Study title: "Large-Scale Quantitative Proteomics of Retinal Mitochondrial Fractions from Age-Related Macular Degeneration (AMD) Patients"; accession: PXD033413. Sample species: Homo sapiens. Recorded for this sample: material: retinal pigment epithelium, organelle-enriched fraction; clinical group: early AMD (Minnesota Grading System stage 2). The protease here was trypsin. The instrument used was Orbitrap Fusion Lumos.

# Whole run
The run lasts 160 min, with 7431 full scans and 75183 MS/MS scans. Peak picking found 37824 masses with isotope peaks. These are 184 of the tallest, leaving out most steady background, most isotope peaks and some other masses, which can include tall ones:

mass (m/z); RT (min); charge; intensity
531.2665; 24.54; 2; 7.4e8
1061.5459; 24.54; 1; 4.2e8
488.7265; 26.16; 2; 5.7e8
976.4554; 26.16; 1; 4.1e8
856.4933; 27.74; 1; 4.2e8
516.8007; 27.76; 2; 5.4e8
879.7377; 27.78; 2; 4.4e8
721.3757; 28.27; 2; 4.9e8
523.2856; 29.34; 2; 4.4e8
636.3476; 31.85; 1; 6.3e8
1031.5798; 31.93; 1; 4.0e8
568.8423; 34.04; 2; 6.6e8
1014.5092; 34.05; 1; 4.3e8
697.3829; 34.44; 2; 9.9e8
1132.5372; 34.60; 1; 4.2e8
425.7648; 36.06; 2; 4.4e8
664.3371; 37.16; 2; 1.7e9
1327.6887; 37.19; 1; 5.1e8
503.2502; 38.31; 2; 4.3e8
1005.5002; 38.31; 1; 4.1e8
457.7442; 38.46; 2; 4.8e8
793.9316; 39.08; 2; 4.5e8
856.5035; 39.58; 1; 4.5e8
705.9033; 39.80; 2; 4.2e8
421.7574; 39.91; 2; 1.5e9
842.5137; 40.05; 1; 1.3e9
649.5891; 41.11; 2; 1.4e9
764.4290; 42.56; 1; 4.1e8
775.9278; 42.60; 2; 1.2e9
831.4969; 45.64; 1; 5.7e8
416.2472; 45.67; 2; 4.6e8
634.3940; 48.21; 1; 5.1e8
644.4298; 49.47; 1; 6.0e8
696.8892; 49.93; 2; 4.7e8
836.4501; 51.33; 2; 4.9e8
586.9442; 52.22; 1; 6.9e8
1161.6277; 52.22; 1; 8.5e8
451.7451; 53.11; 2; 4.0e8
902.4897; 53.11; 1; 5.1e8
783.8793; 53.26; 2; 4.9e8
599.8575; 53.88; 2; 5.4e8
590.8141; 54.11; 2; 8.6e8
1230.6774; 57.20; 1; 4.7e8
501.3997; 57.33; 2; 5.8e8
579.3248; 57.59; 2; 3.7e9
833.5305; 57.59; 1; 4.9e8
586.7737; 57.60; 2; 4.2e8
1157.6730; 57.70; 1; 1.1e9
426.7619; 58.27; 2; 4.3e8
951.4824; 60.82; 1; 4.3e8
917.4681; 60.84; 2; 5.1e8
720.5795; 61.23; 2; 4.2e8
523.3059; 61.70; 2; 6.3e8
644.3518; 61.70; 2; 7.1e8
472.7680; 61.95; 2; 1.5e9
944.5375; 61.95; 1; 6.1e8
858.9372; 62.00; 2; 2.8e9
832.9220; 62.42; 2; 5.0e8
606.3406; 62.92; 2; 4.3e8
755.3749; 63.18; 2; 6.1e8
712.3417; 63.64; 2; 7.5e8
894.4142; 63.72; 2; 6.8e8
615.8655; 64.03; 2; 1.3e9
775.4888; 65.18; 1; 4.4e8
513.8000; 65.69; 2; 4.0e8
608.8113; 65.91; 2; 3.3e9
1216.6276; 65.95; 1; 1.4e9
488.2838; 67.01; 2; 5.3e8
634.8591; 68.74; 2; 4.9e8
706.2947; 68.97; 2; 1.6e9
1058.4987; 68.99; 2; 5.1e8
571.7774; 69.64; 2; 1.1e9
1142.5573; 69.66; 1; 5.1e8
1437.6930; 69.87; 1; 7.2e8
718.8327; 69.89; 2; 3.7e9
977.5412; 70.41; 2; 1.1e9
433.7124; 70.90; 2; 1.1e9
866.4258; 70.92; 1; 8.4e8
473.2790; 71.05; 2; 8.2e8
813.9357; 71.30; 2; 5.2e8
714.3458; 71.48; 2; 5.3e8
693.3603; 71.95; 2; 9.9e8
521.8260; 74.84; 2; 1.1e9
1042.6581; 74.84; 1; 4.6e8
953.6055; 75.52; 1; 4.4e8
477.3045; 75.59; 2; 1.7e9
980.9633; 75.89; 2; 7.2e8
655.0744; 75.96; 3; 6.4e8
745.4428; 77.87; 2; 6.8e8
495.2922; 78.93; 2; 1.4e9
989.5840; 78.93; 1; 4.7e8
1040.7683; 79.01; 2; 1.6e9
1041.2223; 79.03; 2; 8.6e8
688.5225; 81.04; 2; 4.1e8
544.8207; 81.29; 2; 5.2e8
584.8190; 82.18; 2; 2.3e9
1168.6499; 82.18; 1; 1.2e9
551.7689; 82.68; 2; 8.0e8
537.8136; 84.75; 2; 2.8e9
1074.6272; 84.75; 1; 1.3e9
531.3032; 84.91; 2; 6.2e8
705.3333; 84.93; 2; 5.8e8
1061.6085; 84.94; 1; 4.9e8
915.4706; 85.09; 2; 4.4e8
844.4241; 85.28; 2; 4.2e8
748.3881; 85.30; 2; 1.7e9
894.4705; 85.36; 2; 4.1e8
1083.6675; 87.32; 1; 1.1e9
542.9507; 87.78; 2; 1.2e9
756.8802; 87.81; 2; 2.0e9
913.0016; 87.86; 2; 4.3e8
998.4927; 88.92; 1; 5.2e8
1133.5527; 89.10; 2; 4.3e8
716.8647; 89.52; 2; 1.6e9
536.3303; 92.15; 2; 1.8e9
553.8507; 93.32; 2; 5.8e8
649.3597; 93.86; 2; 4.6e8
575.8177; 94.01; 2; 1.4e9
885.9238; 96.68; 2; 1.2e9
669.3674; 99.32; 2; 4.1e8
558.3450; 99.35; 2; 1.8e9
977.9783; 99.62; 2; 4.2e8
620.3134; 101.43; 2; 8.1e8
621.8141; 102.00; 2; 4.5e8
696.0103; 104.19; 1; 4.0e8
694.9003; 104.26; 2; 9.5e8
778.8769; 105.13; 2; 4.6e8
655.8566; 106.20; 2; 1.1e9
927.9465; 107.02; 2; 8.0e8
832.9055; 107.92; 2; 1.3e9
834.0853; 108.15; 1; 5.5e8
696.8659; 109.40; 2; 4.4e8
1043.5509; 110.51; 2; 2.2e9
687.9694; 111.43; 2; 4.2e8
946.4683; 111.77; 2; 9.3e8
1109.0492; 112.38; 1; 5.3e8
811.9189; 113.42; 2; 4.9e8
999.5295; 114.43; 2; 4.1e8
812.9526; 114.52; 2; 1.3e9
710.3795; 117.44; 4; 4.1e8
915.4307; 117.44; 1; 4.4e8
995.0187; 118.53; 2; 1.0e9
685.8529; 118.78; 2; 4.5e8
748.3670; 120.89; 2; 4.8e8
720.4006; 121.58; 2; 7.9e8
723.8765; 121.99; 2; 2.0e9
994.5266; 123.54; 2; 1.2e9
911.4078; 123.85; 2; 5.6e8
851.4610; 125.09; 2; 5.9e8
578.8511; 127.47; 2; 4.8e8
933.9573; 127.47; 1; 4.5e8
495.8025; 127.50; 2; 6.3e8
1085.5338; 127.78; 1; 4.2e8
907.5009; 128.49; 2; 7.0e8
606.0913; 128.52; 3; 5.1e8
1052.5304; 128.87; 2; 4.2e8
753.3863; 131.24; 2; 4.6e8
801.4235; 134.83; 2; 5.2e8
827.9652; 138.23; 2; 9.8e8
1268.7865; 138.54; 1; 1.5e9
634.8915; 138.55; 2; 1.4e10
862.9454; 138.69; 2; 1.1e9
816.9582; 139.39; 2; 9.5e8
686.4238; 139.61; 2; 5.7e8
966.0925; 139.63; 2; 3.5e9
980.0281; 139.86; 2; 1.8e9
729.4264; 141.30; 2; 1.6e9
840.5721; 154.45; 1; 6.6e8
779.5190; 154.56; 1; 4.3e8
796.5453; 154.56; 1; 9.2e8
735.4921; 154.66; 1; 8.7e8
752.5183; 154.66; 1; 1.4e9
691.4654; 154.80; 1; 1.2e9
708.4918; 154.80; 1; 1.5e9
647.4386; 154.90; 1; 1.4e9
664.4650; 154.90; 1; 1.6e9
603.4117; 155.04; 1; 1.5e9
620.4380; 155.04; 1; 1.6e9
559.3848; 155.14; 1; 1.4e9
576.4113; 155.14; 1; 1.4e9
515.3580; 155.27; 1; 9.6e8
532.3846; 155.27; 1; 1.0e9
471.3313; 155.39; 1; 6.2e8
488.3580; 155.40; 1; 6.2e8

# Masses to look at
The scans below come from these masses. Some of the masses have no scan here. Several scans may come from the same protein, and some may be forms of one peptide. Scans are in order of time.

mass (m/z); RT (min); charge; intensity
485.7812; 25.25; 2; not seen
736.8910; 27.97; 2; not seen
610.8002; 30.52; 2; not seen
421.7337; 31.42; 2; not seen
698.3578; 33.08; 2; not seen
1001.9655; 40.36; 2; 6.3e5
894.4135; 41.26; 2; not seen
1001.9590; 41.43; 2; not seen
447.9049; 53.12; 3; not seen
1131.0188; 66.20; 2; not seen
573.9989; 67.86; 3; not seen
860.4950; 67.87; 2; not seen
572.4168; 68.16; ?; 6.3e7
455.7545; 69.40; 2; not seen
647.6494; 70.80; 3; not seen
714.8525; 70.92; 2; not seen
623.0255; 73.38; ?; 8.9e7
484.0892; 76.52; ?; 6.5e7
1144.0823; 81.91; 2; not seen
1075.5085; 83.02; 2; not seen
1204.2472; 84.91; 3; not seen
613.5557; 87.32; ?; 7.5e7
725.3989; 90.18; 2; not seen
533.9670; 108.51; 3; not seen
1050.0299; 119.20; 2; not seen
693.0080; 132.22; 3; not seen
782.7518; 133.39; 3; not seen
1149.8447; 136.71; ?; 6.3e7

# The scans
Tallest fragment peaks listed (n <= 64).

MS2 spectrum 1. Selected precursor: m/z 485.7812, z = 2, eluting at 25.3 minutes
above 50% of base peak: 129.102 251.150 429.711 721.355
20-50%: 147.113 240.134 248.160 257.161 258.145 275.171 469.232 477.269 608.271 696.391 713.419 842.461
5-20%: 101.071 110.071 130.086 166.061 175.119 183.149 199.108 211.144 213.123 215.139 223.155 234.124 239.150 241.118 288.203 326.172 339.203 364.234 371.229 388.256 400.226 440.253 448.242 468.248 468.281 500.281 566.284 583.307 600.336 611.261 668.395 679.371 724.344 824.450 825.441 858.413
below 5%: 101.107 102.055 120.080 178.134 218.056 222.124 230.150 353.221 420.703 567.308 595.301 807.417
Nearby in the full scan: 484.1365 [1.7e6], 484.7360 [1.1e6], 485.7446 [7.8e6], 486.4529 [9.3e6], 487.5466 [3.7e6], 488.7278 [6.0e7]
Assignments:
147.113: y1
275.171: y2
388.256: y3
600.336: y5
713.419: y6
842.461: y7
258.145: b2
371.229: b3
583.307: b5
696.391: b6
824.450: b7
129.102: y1-H2O
130.086: y1-NH3
257.161: y2-H2O
468.281: y4-NH3
825.441: y7-NH3
240.134: b2-H2O
241.118: b2-NH3
353.221: b3-H2O
468.248: b4-H2O
469.232: b4-NH3
566.284: b5-NH3
679.371: b6-NH3
807.417: b7-NH3
101.107: a1
230.150: a2
668.395: a6
477.269: precursor-NH3(2+)
183.149: internal-PI-CO
211.144: internal-PI
326.172: internal-LDP
339.203: internal-PIQ
101.071: Q immonium
102.055: E immonium
Sequences that fit:
#1 KELDPIQK 98%

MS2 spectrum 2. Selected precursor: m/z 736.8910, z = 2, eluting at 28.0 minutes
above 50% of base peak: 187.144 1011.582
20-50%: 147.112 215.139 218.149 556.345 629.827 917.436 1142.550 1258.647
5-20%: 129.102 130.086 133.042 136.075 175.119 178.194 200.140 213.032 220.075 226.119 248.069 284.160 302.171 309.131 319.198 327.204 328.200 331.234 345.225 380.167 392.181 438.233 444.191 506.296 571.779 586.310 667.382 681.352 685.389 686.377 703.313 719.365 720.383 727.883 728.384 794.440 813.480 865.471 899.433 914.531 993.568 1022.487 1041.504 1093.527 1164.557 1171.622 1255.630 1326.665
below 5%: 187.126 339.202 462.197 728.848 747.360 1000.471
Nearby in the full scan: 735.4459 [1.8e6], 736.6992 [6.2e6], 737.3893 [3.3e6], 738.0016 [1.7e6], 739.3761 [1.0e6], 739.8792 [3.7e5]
Assignments:
147.112: y1
218.149: y2
331.234: y3
556.345: y5
685.389: y6
813.480: y7
914.531: y8
1011.582: y9
506.296: y9(2+)
1171.622: y10
586.310: y10(2+)
1258.647: y11
629.827: y11(2+)
215.139: b2
302.171: b3
462.197: b4
917.436: b8
1142.550: b10
571.779: b10(2+)
1255.630: b11
1326.665: b12
129.102: y1-H2O
130.086: y1-NH3
200.140: y2-H2O
667.382: y6-H2O
993.568: y9-H2O
284.160: b3-H2O
444.191: b4-H2O
899.433: b8-H2O
187.144: a2
727.883: precursor-H2O(2+)
728.384: precursor-NH3(2+)
220.075: internal-SC(+57.02)-CO
226.119: internal-PQ
248.069: internal-SC(+57.02)
327.204: internal-PTK
339.202: internal-PQI
681.352: internal-PTKEPQ
133.042: C(cam) immonium
Sequences that fit:
#1 TLSC(+57.02)PTKEPQIAK 99%
Probably mixed in: GNHAAFQADVSEAR (2+, m/z 736.85): y1 175.119, b3 309.131, b4 380.167, y7 747.360, y9 1022.487, y10 1093.527, y11 1164.557

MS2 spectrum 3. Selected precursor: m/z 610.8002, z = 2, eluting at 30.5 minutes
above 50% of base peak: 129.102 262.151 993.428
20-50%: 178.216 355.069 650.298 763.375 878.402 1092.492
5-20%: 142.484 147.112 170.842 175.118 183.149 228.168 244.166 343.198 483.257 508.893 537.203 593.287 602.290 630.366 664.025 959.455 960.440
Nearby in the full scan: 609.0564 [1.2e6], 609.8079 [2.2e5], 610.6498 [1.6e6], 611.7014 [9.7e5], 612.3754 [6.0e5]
Assignments:
175.118: y1
262.151: y2
537.203: y4
650.298: y5
763.375: y6
878.402: y7
993.428: y8
1092.492: y9
228.168: b2
343.198: b3
959.455: b8
602.290: precursor-NH3(2+)
Sequences that fit:
#1 KVDDIIC(+57.02)DSR 99%

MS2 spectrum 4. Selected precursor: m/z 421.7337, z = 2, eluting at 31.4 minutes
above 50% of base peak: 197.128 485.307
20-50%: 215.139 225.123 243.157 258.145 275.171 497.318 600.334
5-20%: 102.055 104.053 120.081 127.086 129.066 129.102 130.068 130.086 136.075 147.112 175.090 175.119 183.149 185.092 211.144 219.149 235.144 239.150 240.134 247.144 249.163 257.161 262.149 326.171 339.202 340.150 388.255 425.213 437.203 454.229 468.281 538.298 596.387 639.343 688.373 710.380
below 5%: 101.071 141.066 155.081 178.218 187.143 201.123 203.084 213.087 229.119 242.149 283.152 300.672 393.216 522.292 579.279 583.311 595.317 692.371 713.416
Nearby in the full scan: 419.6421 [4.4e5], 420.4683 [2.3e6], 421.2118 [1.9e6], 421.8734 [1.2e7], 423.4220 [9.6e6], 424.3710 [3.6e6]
Relative to scan 1, the neutral mass is about 128.10 Da lighter. Shared peaks include scan 1's y1, y2, y3, y5 and y6.
Assignments:
147.112: y1
275.171: y2
388.255: y3
485.307: y4
243.157: y4(2+)
600.334: y5
300.672: y5(2+)
713.416: y6
129.102: y1-H2O
130.086: y1-NH3
257.161: y2-H2O
258.145: y2-NH3
468.281: y4-NH3
583.311: y5-NH3
225.123: b2-H2O
340.150: b3-H2O
437.203: b4-H2O
102.055: a1
215.139: a2
183.149: internal-PI-CO
185.092: internal-DP-CO
201.123: internal-LD-CO
211.144: internal-PI
213.087: internal-DP
229.119: internal-LD
242.149: internal-IQ
326.171: internal-LDP
339.202: internal-PIQ
454.229: internal-DPIQ
101.071: Q immonium
Sequences that fit:
#1 ELDPIQK 99%

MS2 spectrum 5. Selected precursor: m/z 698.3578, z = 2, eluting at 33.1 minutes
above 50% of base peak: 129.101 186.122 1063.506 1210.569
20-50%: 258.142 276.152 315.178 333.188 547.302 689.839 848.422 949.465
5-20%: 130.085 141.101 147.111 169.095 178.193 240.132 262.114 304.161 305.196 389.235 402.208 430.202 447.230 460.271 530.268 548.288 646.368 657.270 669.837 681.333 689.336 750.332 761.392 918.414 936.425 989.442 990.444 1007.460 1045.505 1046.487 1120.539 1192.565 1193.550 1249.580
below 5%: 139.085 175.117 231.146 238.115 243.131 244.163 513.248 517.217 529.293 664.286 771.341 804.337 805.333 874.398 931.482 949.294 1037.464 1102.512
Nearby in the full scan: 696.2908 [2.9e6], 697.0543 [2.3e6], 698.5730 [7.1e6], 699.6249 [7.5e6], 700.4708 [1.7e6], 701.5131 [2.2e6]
Assignments:
147.111: y1
276.152: y2
389.235: y3
460.271: y4
547.302: y5
646.368: y6
761.392: y7
848.422: y8
949.465: y9
1063.506: y10
1210.569: y11
669.837: y12(2+)
186.122: b2
333.188: b3
447.230: b4
750.332: b7
936.425: b9
1007.460: b10
1120.539: b11
1249.580: b12
129.101: y1-H2O
130.085: y1-NH3
258.142: y2-H2O
529.293: y5-H2O
1045.505: y10-H2O
1046.487: y10-NH3
1192.565: y11-H2O
1193.550: y11-NH3
169.095: b2-NH3
315.178: b3-H2O
430.202: b4-NH3
530.268: b5-H2O
918.414: b9-H2O
990.444: b10-NH3
305.196: a3
689.336: precursor-H2O(2+)
689.839: precursor-NH3(2+)
243.131: internal-IE
262.114: internal-FN
Sequences that fit:
#1 GKFNTSDVSAIEK 99%

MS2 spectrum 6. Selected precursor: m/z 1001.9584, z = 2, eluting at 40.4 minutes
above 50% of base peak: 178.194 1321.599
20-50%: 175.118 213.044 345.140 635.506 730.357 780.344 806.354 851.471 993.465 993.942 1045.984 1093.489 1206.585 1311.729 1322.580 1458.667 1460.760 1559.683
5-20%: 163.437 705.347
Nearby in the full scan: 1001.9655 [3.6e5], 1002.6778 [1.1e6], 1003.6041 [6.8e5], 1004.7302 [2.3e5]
Assignments:
175.118: y1
705.347: y5
1093.489: y8
1206.585: y9
1321.599: y10
1458.667: y11
1559.683: y12
345.140: b4
Sequences that fit:
#1 GTADVTHDLQEMK(+57.02)EESR 50%
#2 GTADVTHDLQEMKEE(+57.02)SR 10%
#3 GTADVTHDLQEMKE(+57.02)ESR 10%
#4 GTADVTHDLQEM(+57.02)KEESR 5%
Too few site-determining ions to place the modification firmly.

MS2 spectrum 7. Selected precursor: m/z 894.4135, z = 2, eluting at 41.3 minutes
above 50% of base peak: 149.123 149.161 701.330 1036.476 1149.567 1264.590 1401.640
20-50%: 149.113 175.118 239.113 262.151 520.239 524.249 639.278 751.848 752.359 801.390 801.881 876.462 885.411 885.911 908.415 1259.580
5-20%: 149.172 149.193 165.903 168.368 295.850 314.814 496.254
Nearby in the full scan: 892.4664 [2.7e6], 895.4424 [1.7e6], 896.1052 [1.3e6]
Assignments:
175.118: y1
262.151: y2
520.239: y4
908.415: y7
1036.476: y8
1149.567: y9
1264.590: y10
1401.640: y11
701.330: y11(2+)
751.848: y12(2+)
801.390: y13(2+)
524.249: b5
639.278: b6
752.359: b7
496.254: a5
885.411: precursor-H2O(2+)
885.911: precursor-NH3(2+)
239.113: internal-TH
Sequences that fit:
#1 ADVTHDLQEMKEESR 99%

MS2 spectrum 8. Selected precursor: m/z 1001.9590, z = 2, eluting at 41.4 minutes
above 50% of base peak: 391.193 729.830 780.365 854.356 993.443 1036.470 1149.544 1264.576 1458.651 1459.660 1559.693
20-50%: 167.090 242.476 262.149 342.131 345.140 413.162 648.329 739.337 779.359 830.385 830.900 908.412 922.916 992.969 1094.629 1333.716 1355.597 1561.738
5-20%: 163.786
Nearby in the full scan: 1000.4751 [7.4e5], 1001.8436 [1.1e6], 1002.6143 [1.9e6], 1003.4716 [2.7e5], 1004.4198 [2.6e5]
Relative to scan 7, the neutral mass is about 215.09 Da heavier. Recurring here: that scan's y2, y7, y8, y9 and y10. Moved by the same mass: scan 7's b5 to 739.337 (b7 here), b6 to 854.356 (b8 here).
Assignments:
262.149: y2
391.193: y3
648.329: y5
779.359: y6
908.412: y7
1036.470: y8
1149.544: y9
1264.576: y10
1458.651: y11
729.830: y11(2+)
1559.693: y12
780.365: y12(2+)
922.916: y15(2+)
345.140: b4
739.337: b7
854.356: b8
1355.597: b12
992.969: precursor-H2O(2+)
993.443: precursor-NH3(2+)
1459.660: y11 isotope
Sequences that fit:
#1 GTADVTH(+57.02)DLQEMKEESR 90%

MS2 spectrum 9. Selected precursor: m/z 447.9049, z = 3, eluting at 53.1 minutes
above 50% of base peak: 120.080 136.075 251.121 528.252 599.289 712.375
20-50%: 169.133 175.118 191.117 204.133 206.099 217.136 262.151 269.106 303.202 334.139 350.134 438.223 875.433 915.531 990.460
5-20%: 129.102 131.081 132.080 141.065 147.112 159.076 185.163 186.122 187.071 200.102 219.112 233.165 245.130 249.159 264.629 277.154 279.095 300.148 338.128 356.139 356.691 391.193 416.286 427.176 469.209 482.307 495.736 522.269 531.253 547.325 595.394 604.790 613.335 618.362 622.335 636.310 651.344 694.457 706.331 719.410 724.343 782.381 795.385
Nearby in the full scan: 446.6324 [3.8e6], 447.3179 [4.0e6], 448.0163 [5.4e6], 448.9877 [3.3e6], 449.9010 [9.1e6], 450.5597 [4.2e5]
Assignments:
147.112: y1
204.133: y2
303.202: y3
416.286: y4
547.325: y5
618.362: y6
719.410: y7
915.531: y9
159.076: b2
427.176: b4
724.343: b7
795.385: b8
129.102: y1-H2O
186.122: y2-H2O
141.065: b2-H2O
706.331: b7-H2O
131.081: a2
Sequences that fit:
#1 ASMHPVTAMLVGK 99%
Probably mixed in: MFADYLAHESR (3+, m/z 447.21): y1 175.118, y2 262.151, y3 391.193, y4 528.252, y5 599.289, y6 712.375, y7 875.433, y8 990.460

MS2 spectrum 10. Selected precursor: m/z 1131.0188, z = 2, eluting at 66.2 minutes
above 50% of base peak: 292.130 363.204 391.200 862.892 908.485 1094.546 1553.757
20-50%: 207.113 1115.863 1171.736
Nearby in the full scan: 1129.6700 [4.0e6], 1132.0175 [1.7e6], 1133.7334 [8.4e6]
Assignments:
908.485: y8
1094.546: y10
292.130: b3
391.200: b4
207.113: a2
363.204: a4
Sequences that fit:
#1 YAGVFAENAEDADGKDVFNTK 60%

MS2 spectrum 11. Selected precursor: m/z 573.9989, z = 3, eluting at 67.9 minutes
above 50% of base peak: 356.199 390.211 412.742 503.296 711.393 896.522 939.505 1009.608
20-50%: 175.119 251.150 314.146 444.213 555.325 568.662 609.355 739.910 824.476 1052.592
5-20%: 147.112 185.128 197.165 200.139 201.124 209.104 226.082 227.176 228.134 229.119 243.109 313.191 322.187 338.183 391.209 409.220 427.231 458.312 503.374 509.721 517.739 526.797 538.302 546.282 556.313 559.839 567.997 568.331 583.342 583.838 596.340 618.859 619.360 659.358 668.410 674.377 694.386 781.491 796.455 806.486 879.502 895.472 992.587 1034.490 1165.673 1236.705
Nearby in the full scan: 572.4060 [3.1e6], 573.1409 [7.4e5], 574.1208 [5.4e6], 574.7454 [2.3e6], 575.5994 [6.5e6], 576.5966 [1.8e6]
Assignments:
175.119: y1
390.211: y4
503.296: y5
711.393: y7
356.199: y7(2+)
824.476: y8
412.742: y8(2+)
939.505: y9
1052.592: y10
526.797: y10(2+)
1165.673: y11
583.342: y11(2+)
1236.705: y12
618.859: y12(2+)
739.910: y14(2+)
796.455: y15(2+)
555.325: b5
668.410: b6
781.491: b7
896.522: b8
1009.608: b9
609.355: b11(2+)
674.377: y13-NH3(2+)
538.302: b5-NH3
879.502: b8-NH3
992.587: b9-NH3
567.997: precursor-H2O(3+)
568.331: precursor-NH3(3+)
185.128: internal-AL
200.139: internal-LN-CO
201.124: internal-LD-CO
209.104: internal-HA
227.176: internal-LL
228.134: internal-LN
229.119: internal-LD
243.109: internal-NQ
251.150: internal-LH
313.191: internal-QAL
314.146: internal-NQA
322.187: internal-LHA
427.231: internal-LNQA
568.662: precursor-NH3(3+) isotope
583.838: y11(2+) isotope
619.360: y12(2+) isotope
Sequences that fit:
#1 KLNQALLDLHALGSAR 99%

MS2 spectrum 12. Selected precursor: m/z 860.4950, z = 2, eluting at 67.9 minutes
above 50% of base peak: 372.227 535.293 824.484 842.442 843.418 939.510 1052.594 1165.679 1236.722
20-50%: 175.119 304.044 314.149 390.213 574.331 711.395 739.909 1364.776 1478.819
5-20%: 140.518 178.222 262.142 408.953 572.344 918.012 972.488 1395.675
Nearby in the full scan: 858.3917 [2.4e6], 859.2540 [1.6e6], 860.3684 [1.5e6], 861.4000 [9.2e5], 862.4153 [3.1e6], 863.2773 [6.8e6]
Same neutral mass as scan 11, in a different charge state and at about the same time. The peaks in common include scan 11's y4, y7, y8, y9, y10, y11, y12 and y14(2+).
Assignments:
175.119: y1
390.213: y4
574.331: y6
711.395: y7
824.484: y8
939.510: y9
1052.594: y10
1165.679: y11
1236.722: y12
1364.776: y13
1478.819: y14
739.909: y14(2+)
314.149: internal-NQA
Sequences that fit:
#1 KLNQALLDLHALGSAR 99%

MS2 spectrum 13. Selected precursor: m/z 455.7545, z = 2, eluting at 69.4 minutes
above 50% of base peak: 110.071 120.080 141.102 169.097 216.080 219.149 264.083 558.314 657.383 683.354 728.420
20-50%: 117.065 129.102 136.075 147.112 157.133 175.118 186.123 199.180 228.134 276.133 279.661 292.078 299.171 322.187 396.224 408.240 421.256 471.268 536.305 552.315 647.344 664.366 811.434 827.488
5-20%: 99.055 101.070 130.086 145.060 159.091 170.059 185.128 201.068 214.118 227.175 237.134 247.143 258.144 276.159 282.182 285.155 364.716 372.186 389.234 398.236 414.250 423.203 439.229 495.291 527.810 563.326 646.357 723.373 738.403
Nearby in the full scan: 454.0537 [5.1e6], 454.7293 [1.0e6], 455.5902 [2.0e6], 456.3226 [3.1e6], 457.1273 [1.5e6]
Assignments:
147.112: y1
276.159: y2
389.234: y3
536.305: y4
664.366: y5
811.434: y6
247.143: b2
129.102: y1-H2O
130.086: y1-NH3
258.144: y2-H2O
646.357: y5-H2O
647.344: y5-NH3
219.149: a2
423.203: internal-FQF
101.070: Q immonium
120.080: F immonium
Sequences that fit:
#1 VFQFLEK 85%
#2 VFQFIEK 15%
The I/L forms fit the peaks equally well.
Probably mixed in: GSPAINVAVHVFR (3+, m/z 456.26): b2 145.060, y1 175.118, y2 322.187, y3 421.256, y4 558.314, y5 657.383, y6 728.420, y7 827.488

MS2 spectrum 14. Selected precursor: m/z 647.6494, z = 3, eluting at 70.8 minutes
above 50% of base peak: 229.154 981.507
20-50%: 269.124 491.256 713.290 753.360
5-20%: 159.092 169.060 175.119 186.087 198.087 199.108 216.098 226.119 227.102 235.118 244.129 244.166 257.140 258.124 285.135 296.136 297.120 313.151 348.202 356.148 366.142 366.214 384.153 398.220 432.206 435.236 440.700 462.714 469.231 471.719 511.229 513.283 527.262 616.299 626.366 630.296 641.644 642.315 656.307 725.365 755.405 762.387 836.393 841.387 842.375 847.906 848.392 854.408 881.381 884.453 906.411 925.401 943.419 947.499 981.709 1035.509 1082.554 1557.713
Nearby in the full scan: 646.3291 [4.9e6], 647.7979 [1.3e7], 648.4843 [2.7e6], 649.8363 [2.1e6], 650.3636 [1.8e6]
Assignments:
229.154: y2
366.214: y3
513.283: y4
626.366: y5
755.405: y6
884.453: y7
981.507: y8
491.256: y8(2+)
1082.554: y9
186.087: b2
348.202: y3-H2O
169.060: b2-NH3
296.136: b4-H2O
297.120: b4-NH3
384.153: b5-NH3
511.229: b6-H2O
713.290: b8-H2O
841.387: b9-H2O
943.419: b10-NH3
471.719: b10-H2O(2+)
1557.713: b15-H2O
848.392: b16-NH3(2+)
641.644: precursor-H2O(3+)
198.087: internal-SQ-H2O
199.108: internal-TP
216.098: internal-SQ
227.102: internal-PE
235.118: internal-HP
244.129: internal-DK
257.140: internal-FH-CO
285.135: internal-FH
356.148: internal-PEE
398.220: internal-LFH
432.206: internal-SDKT
469.231: internal-PEEL
527.262: internal-ELFH
616.299: internal-PEELF
753.360: internal-PEELFH
Sequences that fit:
#1 QGGASQSDKTPEELFHPL 99%

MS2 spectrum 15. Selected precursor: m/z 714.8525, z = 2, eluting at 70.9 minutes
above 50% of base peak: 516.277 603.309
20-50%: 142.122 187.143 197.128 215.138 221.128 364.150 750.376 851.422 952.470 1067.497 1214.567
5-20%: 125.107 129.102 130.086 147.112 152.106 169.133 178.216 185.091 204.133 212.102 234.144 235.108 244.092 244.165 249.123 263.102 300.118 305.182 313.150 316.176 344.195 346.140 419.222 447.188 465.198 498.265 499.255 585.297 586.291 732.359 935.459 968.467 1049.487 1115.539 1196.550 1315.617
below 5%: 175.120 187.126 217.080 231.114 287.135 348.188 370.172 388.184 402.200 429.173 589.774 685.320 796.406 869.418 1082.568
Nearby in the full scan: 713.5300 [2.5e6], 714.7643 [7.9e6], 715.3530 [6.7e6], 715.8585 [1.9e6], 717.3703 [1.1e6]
Assignments:
147.112: y1
204.133: y2
305.182: y3
419.222: y4
516.277: y5
603.309: y6
750.376: y7
851.422: y8
952.470: y9
1067.497: y10
1214.567: y11
1315.617: y12
215.138: b2
129.102: y1-H2O
130.086: y1-NH3
402.200: y4-NH3
498.265: y5-H2O
499.255: y5-NH3
585.297: y6-H2O
732.359: y7-H2O
1049.487: y10-H2O
1196.550: y11-H2O
197.128: b2-H2O
344.195: b3-H2O
187.143: a2
185.091: internal-SP
212.102: internal-PN
217.080: internal-DT
221.128: internal-TF-CO
231.114: internal-TF-H2O
235.108: internal-FS
249.123: internal-TF
263.102: internal-FD
313.150: internal-PNT
346.140: internal-TFD-H2O
364.150: internal-TFD
370.172: internal-PNTG
465.198: internal-TFDT
Sequences that fit:
#1 LTFDTTFSPNTGK 99%

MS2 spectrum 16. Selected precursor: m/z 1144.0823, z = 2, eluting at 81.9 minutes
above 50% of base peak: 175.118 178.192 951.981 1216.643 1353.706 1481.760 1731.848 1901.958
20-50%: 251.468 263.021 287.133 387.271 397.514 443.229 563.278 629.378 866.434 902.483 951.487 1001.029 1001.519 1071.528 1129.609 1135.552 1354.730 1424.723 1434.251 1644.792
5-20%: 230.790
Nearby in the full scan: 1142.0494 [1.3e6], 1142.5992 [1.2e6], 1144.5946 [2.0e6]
Assignments:
175.118: y1
387.271: y3
629.378: y5
902.483: y7
1129.609: y9
1216.643: y10
1353.706: y11
1424.723: y12
1481.760: y13
1731.848: y15
866.434: y15(2+)
1901.958: y17
951.487: y17(2+)
1001.029: y18(2+)
287.133: b4
443.229: b6
1071.528: b12
1135.552: precursor-NH3(2+)
951.981: y17(2+) isotope
Sequences that fit:
#1 ASGAVGLSYGAHSNLC(+57.02)INQLVR 99%

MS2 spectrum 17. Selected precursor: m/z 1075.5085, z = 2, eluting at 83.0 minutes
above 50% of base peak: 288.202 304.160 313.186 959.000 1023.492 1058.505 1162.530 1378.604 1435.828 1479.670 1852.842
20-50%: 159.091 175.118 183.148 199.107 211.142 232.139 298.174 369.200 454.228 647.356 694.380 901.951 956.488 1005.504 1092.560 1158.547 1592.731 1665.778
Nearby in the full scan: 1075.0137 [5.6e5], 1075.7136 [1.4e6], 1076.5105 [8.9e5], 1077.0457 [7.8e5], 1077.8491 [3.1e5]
Assignments:
175.118: y1
232.139: y2
369.200: y3
1092.560: y9
1665.778: y14
199.107: b2
298.174: b3
159.091: W immonium
Sequences that fit:
#1 TPVWNDDTQSYVLNFHGR as its M+1 isotope 90%

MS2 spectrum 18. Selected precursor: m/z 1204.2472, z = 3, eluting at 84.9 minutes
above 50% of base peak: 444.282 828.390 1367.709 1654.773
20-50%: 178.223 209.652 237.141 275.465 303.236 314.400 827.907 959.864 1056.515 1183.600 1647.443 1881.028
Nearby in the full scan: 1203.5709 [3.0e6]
Assignments:
1654.773: y16
827.907: y16(2+)
1183.600: b11
1367.709: b13
Sequences that fit:
#1 RLSLPNTAWGSPSPEAAGYPGAGAEDEQQQLAANR as its M+1 isotope 60%

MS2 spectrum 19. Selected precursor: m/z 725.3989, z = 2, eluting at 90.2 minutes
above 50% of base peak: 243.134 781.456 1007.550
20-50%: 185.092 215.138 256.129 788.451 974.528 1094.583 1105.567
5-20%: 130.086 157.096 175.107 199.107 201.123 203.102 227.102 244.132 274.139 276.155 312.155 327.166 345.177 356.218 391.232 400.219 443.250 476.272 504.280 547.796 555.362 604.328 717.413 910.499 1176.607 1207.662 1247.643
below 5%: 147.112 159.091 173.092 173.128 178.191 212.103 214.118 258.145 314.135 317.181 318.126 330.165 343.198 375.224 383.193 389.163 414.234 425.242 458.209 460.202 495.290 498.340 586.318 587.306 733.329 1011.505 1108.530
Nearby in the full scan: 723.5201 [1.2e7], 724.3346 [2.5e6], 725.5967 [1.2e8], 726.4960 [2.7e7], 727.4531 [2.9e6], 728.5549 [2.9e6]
Assignments:
498.340: y4
555.362: y5
781.456: y7
391.232: y7(2+)
910.499: y8
1007.550: y9
504.280: y9(2+)
1094.583: y10
547.796: y10(2+)
1207.662: y11
243.134: b2
356.218: b3
443.250: b4
425.242: b4-H2O
215.138: a2
157.096: internal-SP-CO
173.128: internal-LS-CO
185.092: internal-SP
199.107: internal-PE-CO
201.123: internal-LS
227.102: internal-PE
312.155: internal-ELS-H2O
314.135: internal-SPE
330.165: internal-ELS
Sequences that fit:
#1 LELSPEPEGPLLR 99%

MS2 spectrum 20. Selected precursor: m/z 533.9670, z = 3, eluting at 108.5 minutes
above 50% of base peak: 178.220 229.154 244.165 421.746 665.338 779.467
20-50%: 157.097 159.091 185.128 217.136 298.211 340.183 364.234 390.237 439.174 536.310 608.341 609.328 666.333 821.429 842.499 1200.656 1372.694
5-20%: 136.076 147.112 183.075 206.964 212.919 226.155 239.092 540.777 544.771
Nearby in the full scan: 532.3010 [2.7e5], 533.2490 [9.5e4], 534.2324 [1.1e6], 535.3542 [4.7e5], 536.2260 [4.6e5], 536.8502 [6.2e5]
Assignments:
147.112: y1
244.165: y2
779.467: y7
390.237: y7(2+)
157.097: b2
821.429: b7
226.155: y2-H2O
364.234: internal-LLH
439.174: internal-HWD
536.310: internal-PPELV
159.091: W immonium
Sequences that fit:
#1 GVLLHWDPPELVPK 90%

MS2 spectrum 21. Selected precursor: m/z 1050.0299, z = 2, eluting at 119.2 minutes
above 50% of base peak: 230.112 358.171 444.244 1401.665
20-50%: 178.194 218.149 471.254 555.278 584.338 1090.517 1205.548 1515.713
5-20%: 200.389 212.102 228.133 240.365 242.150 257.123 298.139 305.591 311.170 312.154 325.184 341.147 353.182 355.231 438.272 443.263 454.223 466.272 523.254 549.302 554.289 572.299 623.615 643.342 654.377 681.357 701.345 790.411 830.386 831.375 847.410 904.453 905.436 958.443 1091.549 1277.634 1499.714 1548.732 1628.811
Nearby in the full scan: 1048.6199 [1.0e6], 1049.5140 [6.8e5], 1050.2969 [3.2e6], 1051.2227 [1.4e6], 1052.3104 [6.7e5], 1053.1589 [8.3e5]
Assignments:
218.149: y2
444.244: y4
572.299: y5
643.342: y6
790.411: y7
904.453: y8
1090.517: y9
1205.548: y10
1401.665: y12
701.345: y12(2+)
1515.713: y13
1628.811: y14
230.112: b2
358.171: b3
471.254: b4
584.338: b5
554.289: y5-H2O
555.278: y5-NH3
212.102: b2-H2O
341.147: b3-NH3
454.223: b4-NH3
681.357: b6-NH3
228.133: internal-LN
242.150: internal-QL
257.123: internal-QQ
298.139: internal-PEA
311.170: internal-NPV
312.154: internal-PVD
325.184: internal-LNP
355.231: internal-QLL
438.272: internal-LLNP
Sequences that fit:
#1 TQQLLNPVDWNFAQPEAK 99%

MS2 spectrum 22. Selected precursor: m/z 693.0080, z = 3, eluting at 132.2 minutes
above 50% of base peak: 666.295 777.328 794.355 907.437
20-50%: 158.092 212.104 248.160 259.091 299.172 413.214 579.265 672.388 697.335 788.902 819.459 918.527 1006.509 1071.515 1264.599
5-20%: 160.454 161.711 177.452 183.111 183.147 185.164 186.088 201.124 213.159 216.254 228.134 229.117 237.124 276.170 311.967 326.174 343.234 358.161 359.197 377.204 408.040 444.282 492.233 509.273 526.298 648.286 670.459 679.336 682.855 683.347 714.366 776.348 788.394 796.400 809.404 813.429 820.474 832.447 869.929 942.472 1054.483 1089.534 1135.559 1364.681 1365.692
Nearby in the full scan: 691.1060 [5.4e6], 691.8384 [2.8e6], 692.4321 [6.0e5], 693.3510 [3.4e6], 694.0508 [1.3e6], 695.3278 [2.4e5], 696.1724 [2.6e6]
Assignments:
248.160: y2
377.204: y3
492.233: y4
579.265: y5
666.295: y6
794.355: y7
907.437: y8
1006.509: y9
1135.559: y10
1264.599: y11
186.088: b2
299.172: b3
413.214: b4
526.298: b5
714.366: b7
813.429: b8
942.472: b9
1071.515: b10
359.197: y3-H2O
648.286: y6-H2O
776.348: y7-H2O
777.328: y7-NH3
509.273: b5-NH3
697.335: b7-NH3
796.400: b8-NH3
1054.483: b10-NH3
158.092: a2
185.164: internal-VL-CO
201.124: internal-VE-CO
213.159: internal-VL
228.134: internal-LN
229.117: internal-VE
259.091: internal-EE
358.161: internal-VEE
Sequences that fit:
#1 NALNIGMVEEVLQSSDETK 99%

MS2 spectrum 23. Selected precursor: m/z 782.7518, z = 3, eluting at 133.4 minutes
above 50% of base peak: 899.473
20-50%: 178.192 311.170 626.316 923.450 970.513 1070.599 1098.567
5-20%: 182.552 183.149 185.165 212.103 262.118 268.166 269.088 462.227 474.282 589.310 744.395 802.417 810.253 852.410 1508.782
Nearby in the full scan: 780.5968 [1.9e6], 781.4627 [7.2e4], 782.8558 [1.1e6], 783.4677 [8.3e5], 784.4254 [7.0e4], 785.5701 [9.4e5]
Assignments:
474.282: y3
589.310: y4
802.417: y6
899.473: y7
970.513: y8
1098.567: y9
1508.782: y13
185.165: a2
212.103: internal-PN
311.170: internal-PNV
Sequences that fit:
#1 IVPGGVVTDPEALQAPNVDWLR 90%

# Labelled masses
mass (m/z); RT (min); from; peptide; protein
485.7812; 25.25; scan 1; KELDPIQK; ATP5PF
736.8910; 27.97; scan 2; TLSC(+57.02)PTKEPQIAK; POGLUT3
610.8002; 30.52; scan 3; KVDDIIC(+57.02)DSR; LAMB1
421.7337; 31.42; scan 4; ELDPIQK; ATP5PF
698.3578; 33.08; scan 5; GKFNTSDVSAIEK; HK1
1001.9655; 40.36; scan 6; GTADVTHDLQEMK(+57.02)EESR (only a guess); SLC2A1, if the peptide is right
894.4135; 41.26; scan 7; ADVTHDLQEMKEESR; SLC2A1
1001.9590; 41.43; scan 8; GTADVTH(+57.02)DLQEMKEESR; SLC2A1
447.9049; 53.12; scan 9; ASMHPVTAMLVGK; LTA4H
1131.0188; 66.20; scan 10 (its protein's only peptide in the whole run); YAGVFAENAEDADGKDVFNTK (uncertain); C1GALT1C1, if the peptide is right (rests on one peptide)
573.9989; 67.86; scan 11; KLNQALLDLHALGSAR; FTL
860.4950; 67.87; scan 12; KLNQALLDLHALGSAR; FTL
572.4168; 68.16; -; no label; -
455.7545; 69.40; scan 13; VFQFLEK; C5 (or a close relative)
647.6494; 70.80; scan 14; QGGASQSDKTPEELFHPL; SLC2A1
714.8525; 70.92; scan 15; LTFDTTFSPNTGK; VDAC2
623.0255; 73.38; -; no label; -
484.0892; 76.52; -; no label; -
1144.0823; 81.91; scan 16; ASGAVGLSYGAHSNLC(+57.02)INQLVR; IVD
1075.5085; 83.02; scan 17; TPVWNDDTQSYVLNFHGR as its M+1 isotope; TUB
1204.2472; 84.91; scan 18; RLSLPNTAWGSPSPEAAGYPGAGAEDEQQQLAANR as its M+1 isotope (uncertain); MTSS2, if the peptide is right
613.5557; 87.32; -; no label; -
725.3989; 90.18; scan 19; LELSPEPEGPLLR; MFRP
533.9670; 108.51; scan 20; GVLLHWDPPELVPK; IGSF9
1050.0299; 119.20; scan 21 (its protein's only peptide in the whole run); TQQLLNPVDWNFAQPEAK; CLN8 (rests on one peptide)
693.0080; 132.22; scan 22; NALNIGMVEEVLQSSDETK; ECHDC1
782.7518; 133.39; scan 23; IVPGGVVTDPEALQAPNVDWLR; D2HGDH
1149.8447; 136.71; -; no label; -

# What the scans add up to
- Scans 1 and 4: 2 peptides of ATP synthase peripheral stalk subunit F6, mitochondrial (ATP5PF, P18859). These scans cover residues 34-41 of its 108 residues.
- Scans 7, 8 and 14: 3 peptides of Solute carrier family 2, facilitated glucose transporter member 1 (SLC2A1, P11166). These scans cover residues 233-249 and 469-486 of its 492 residues. Scan 6 may belong here too.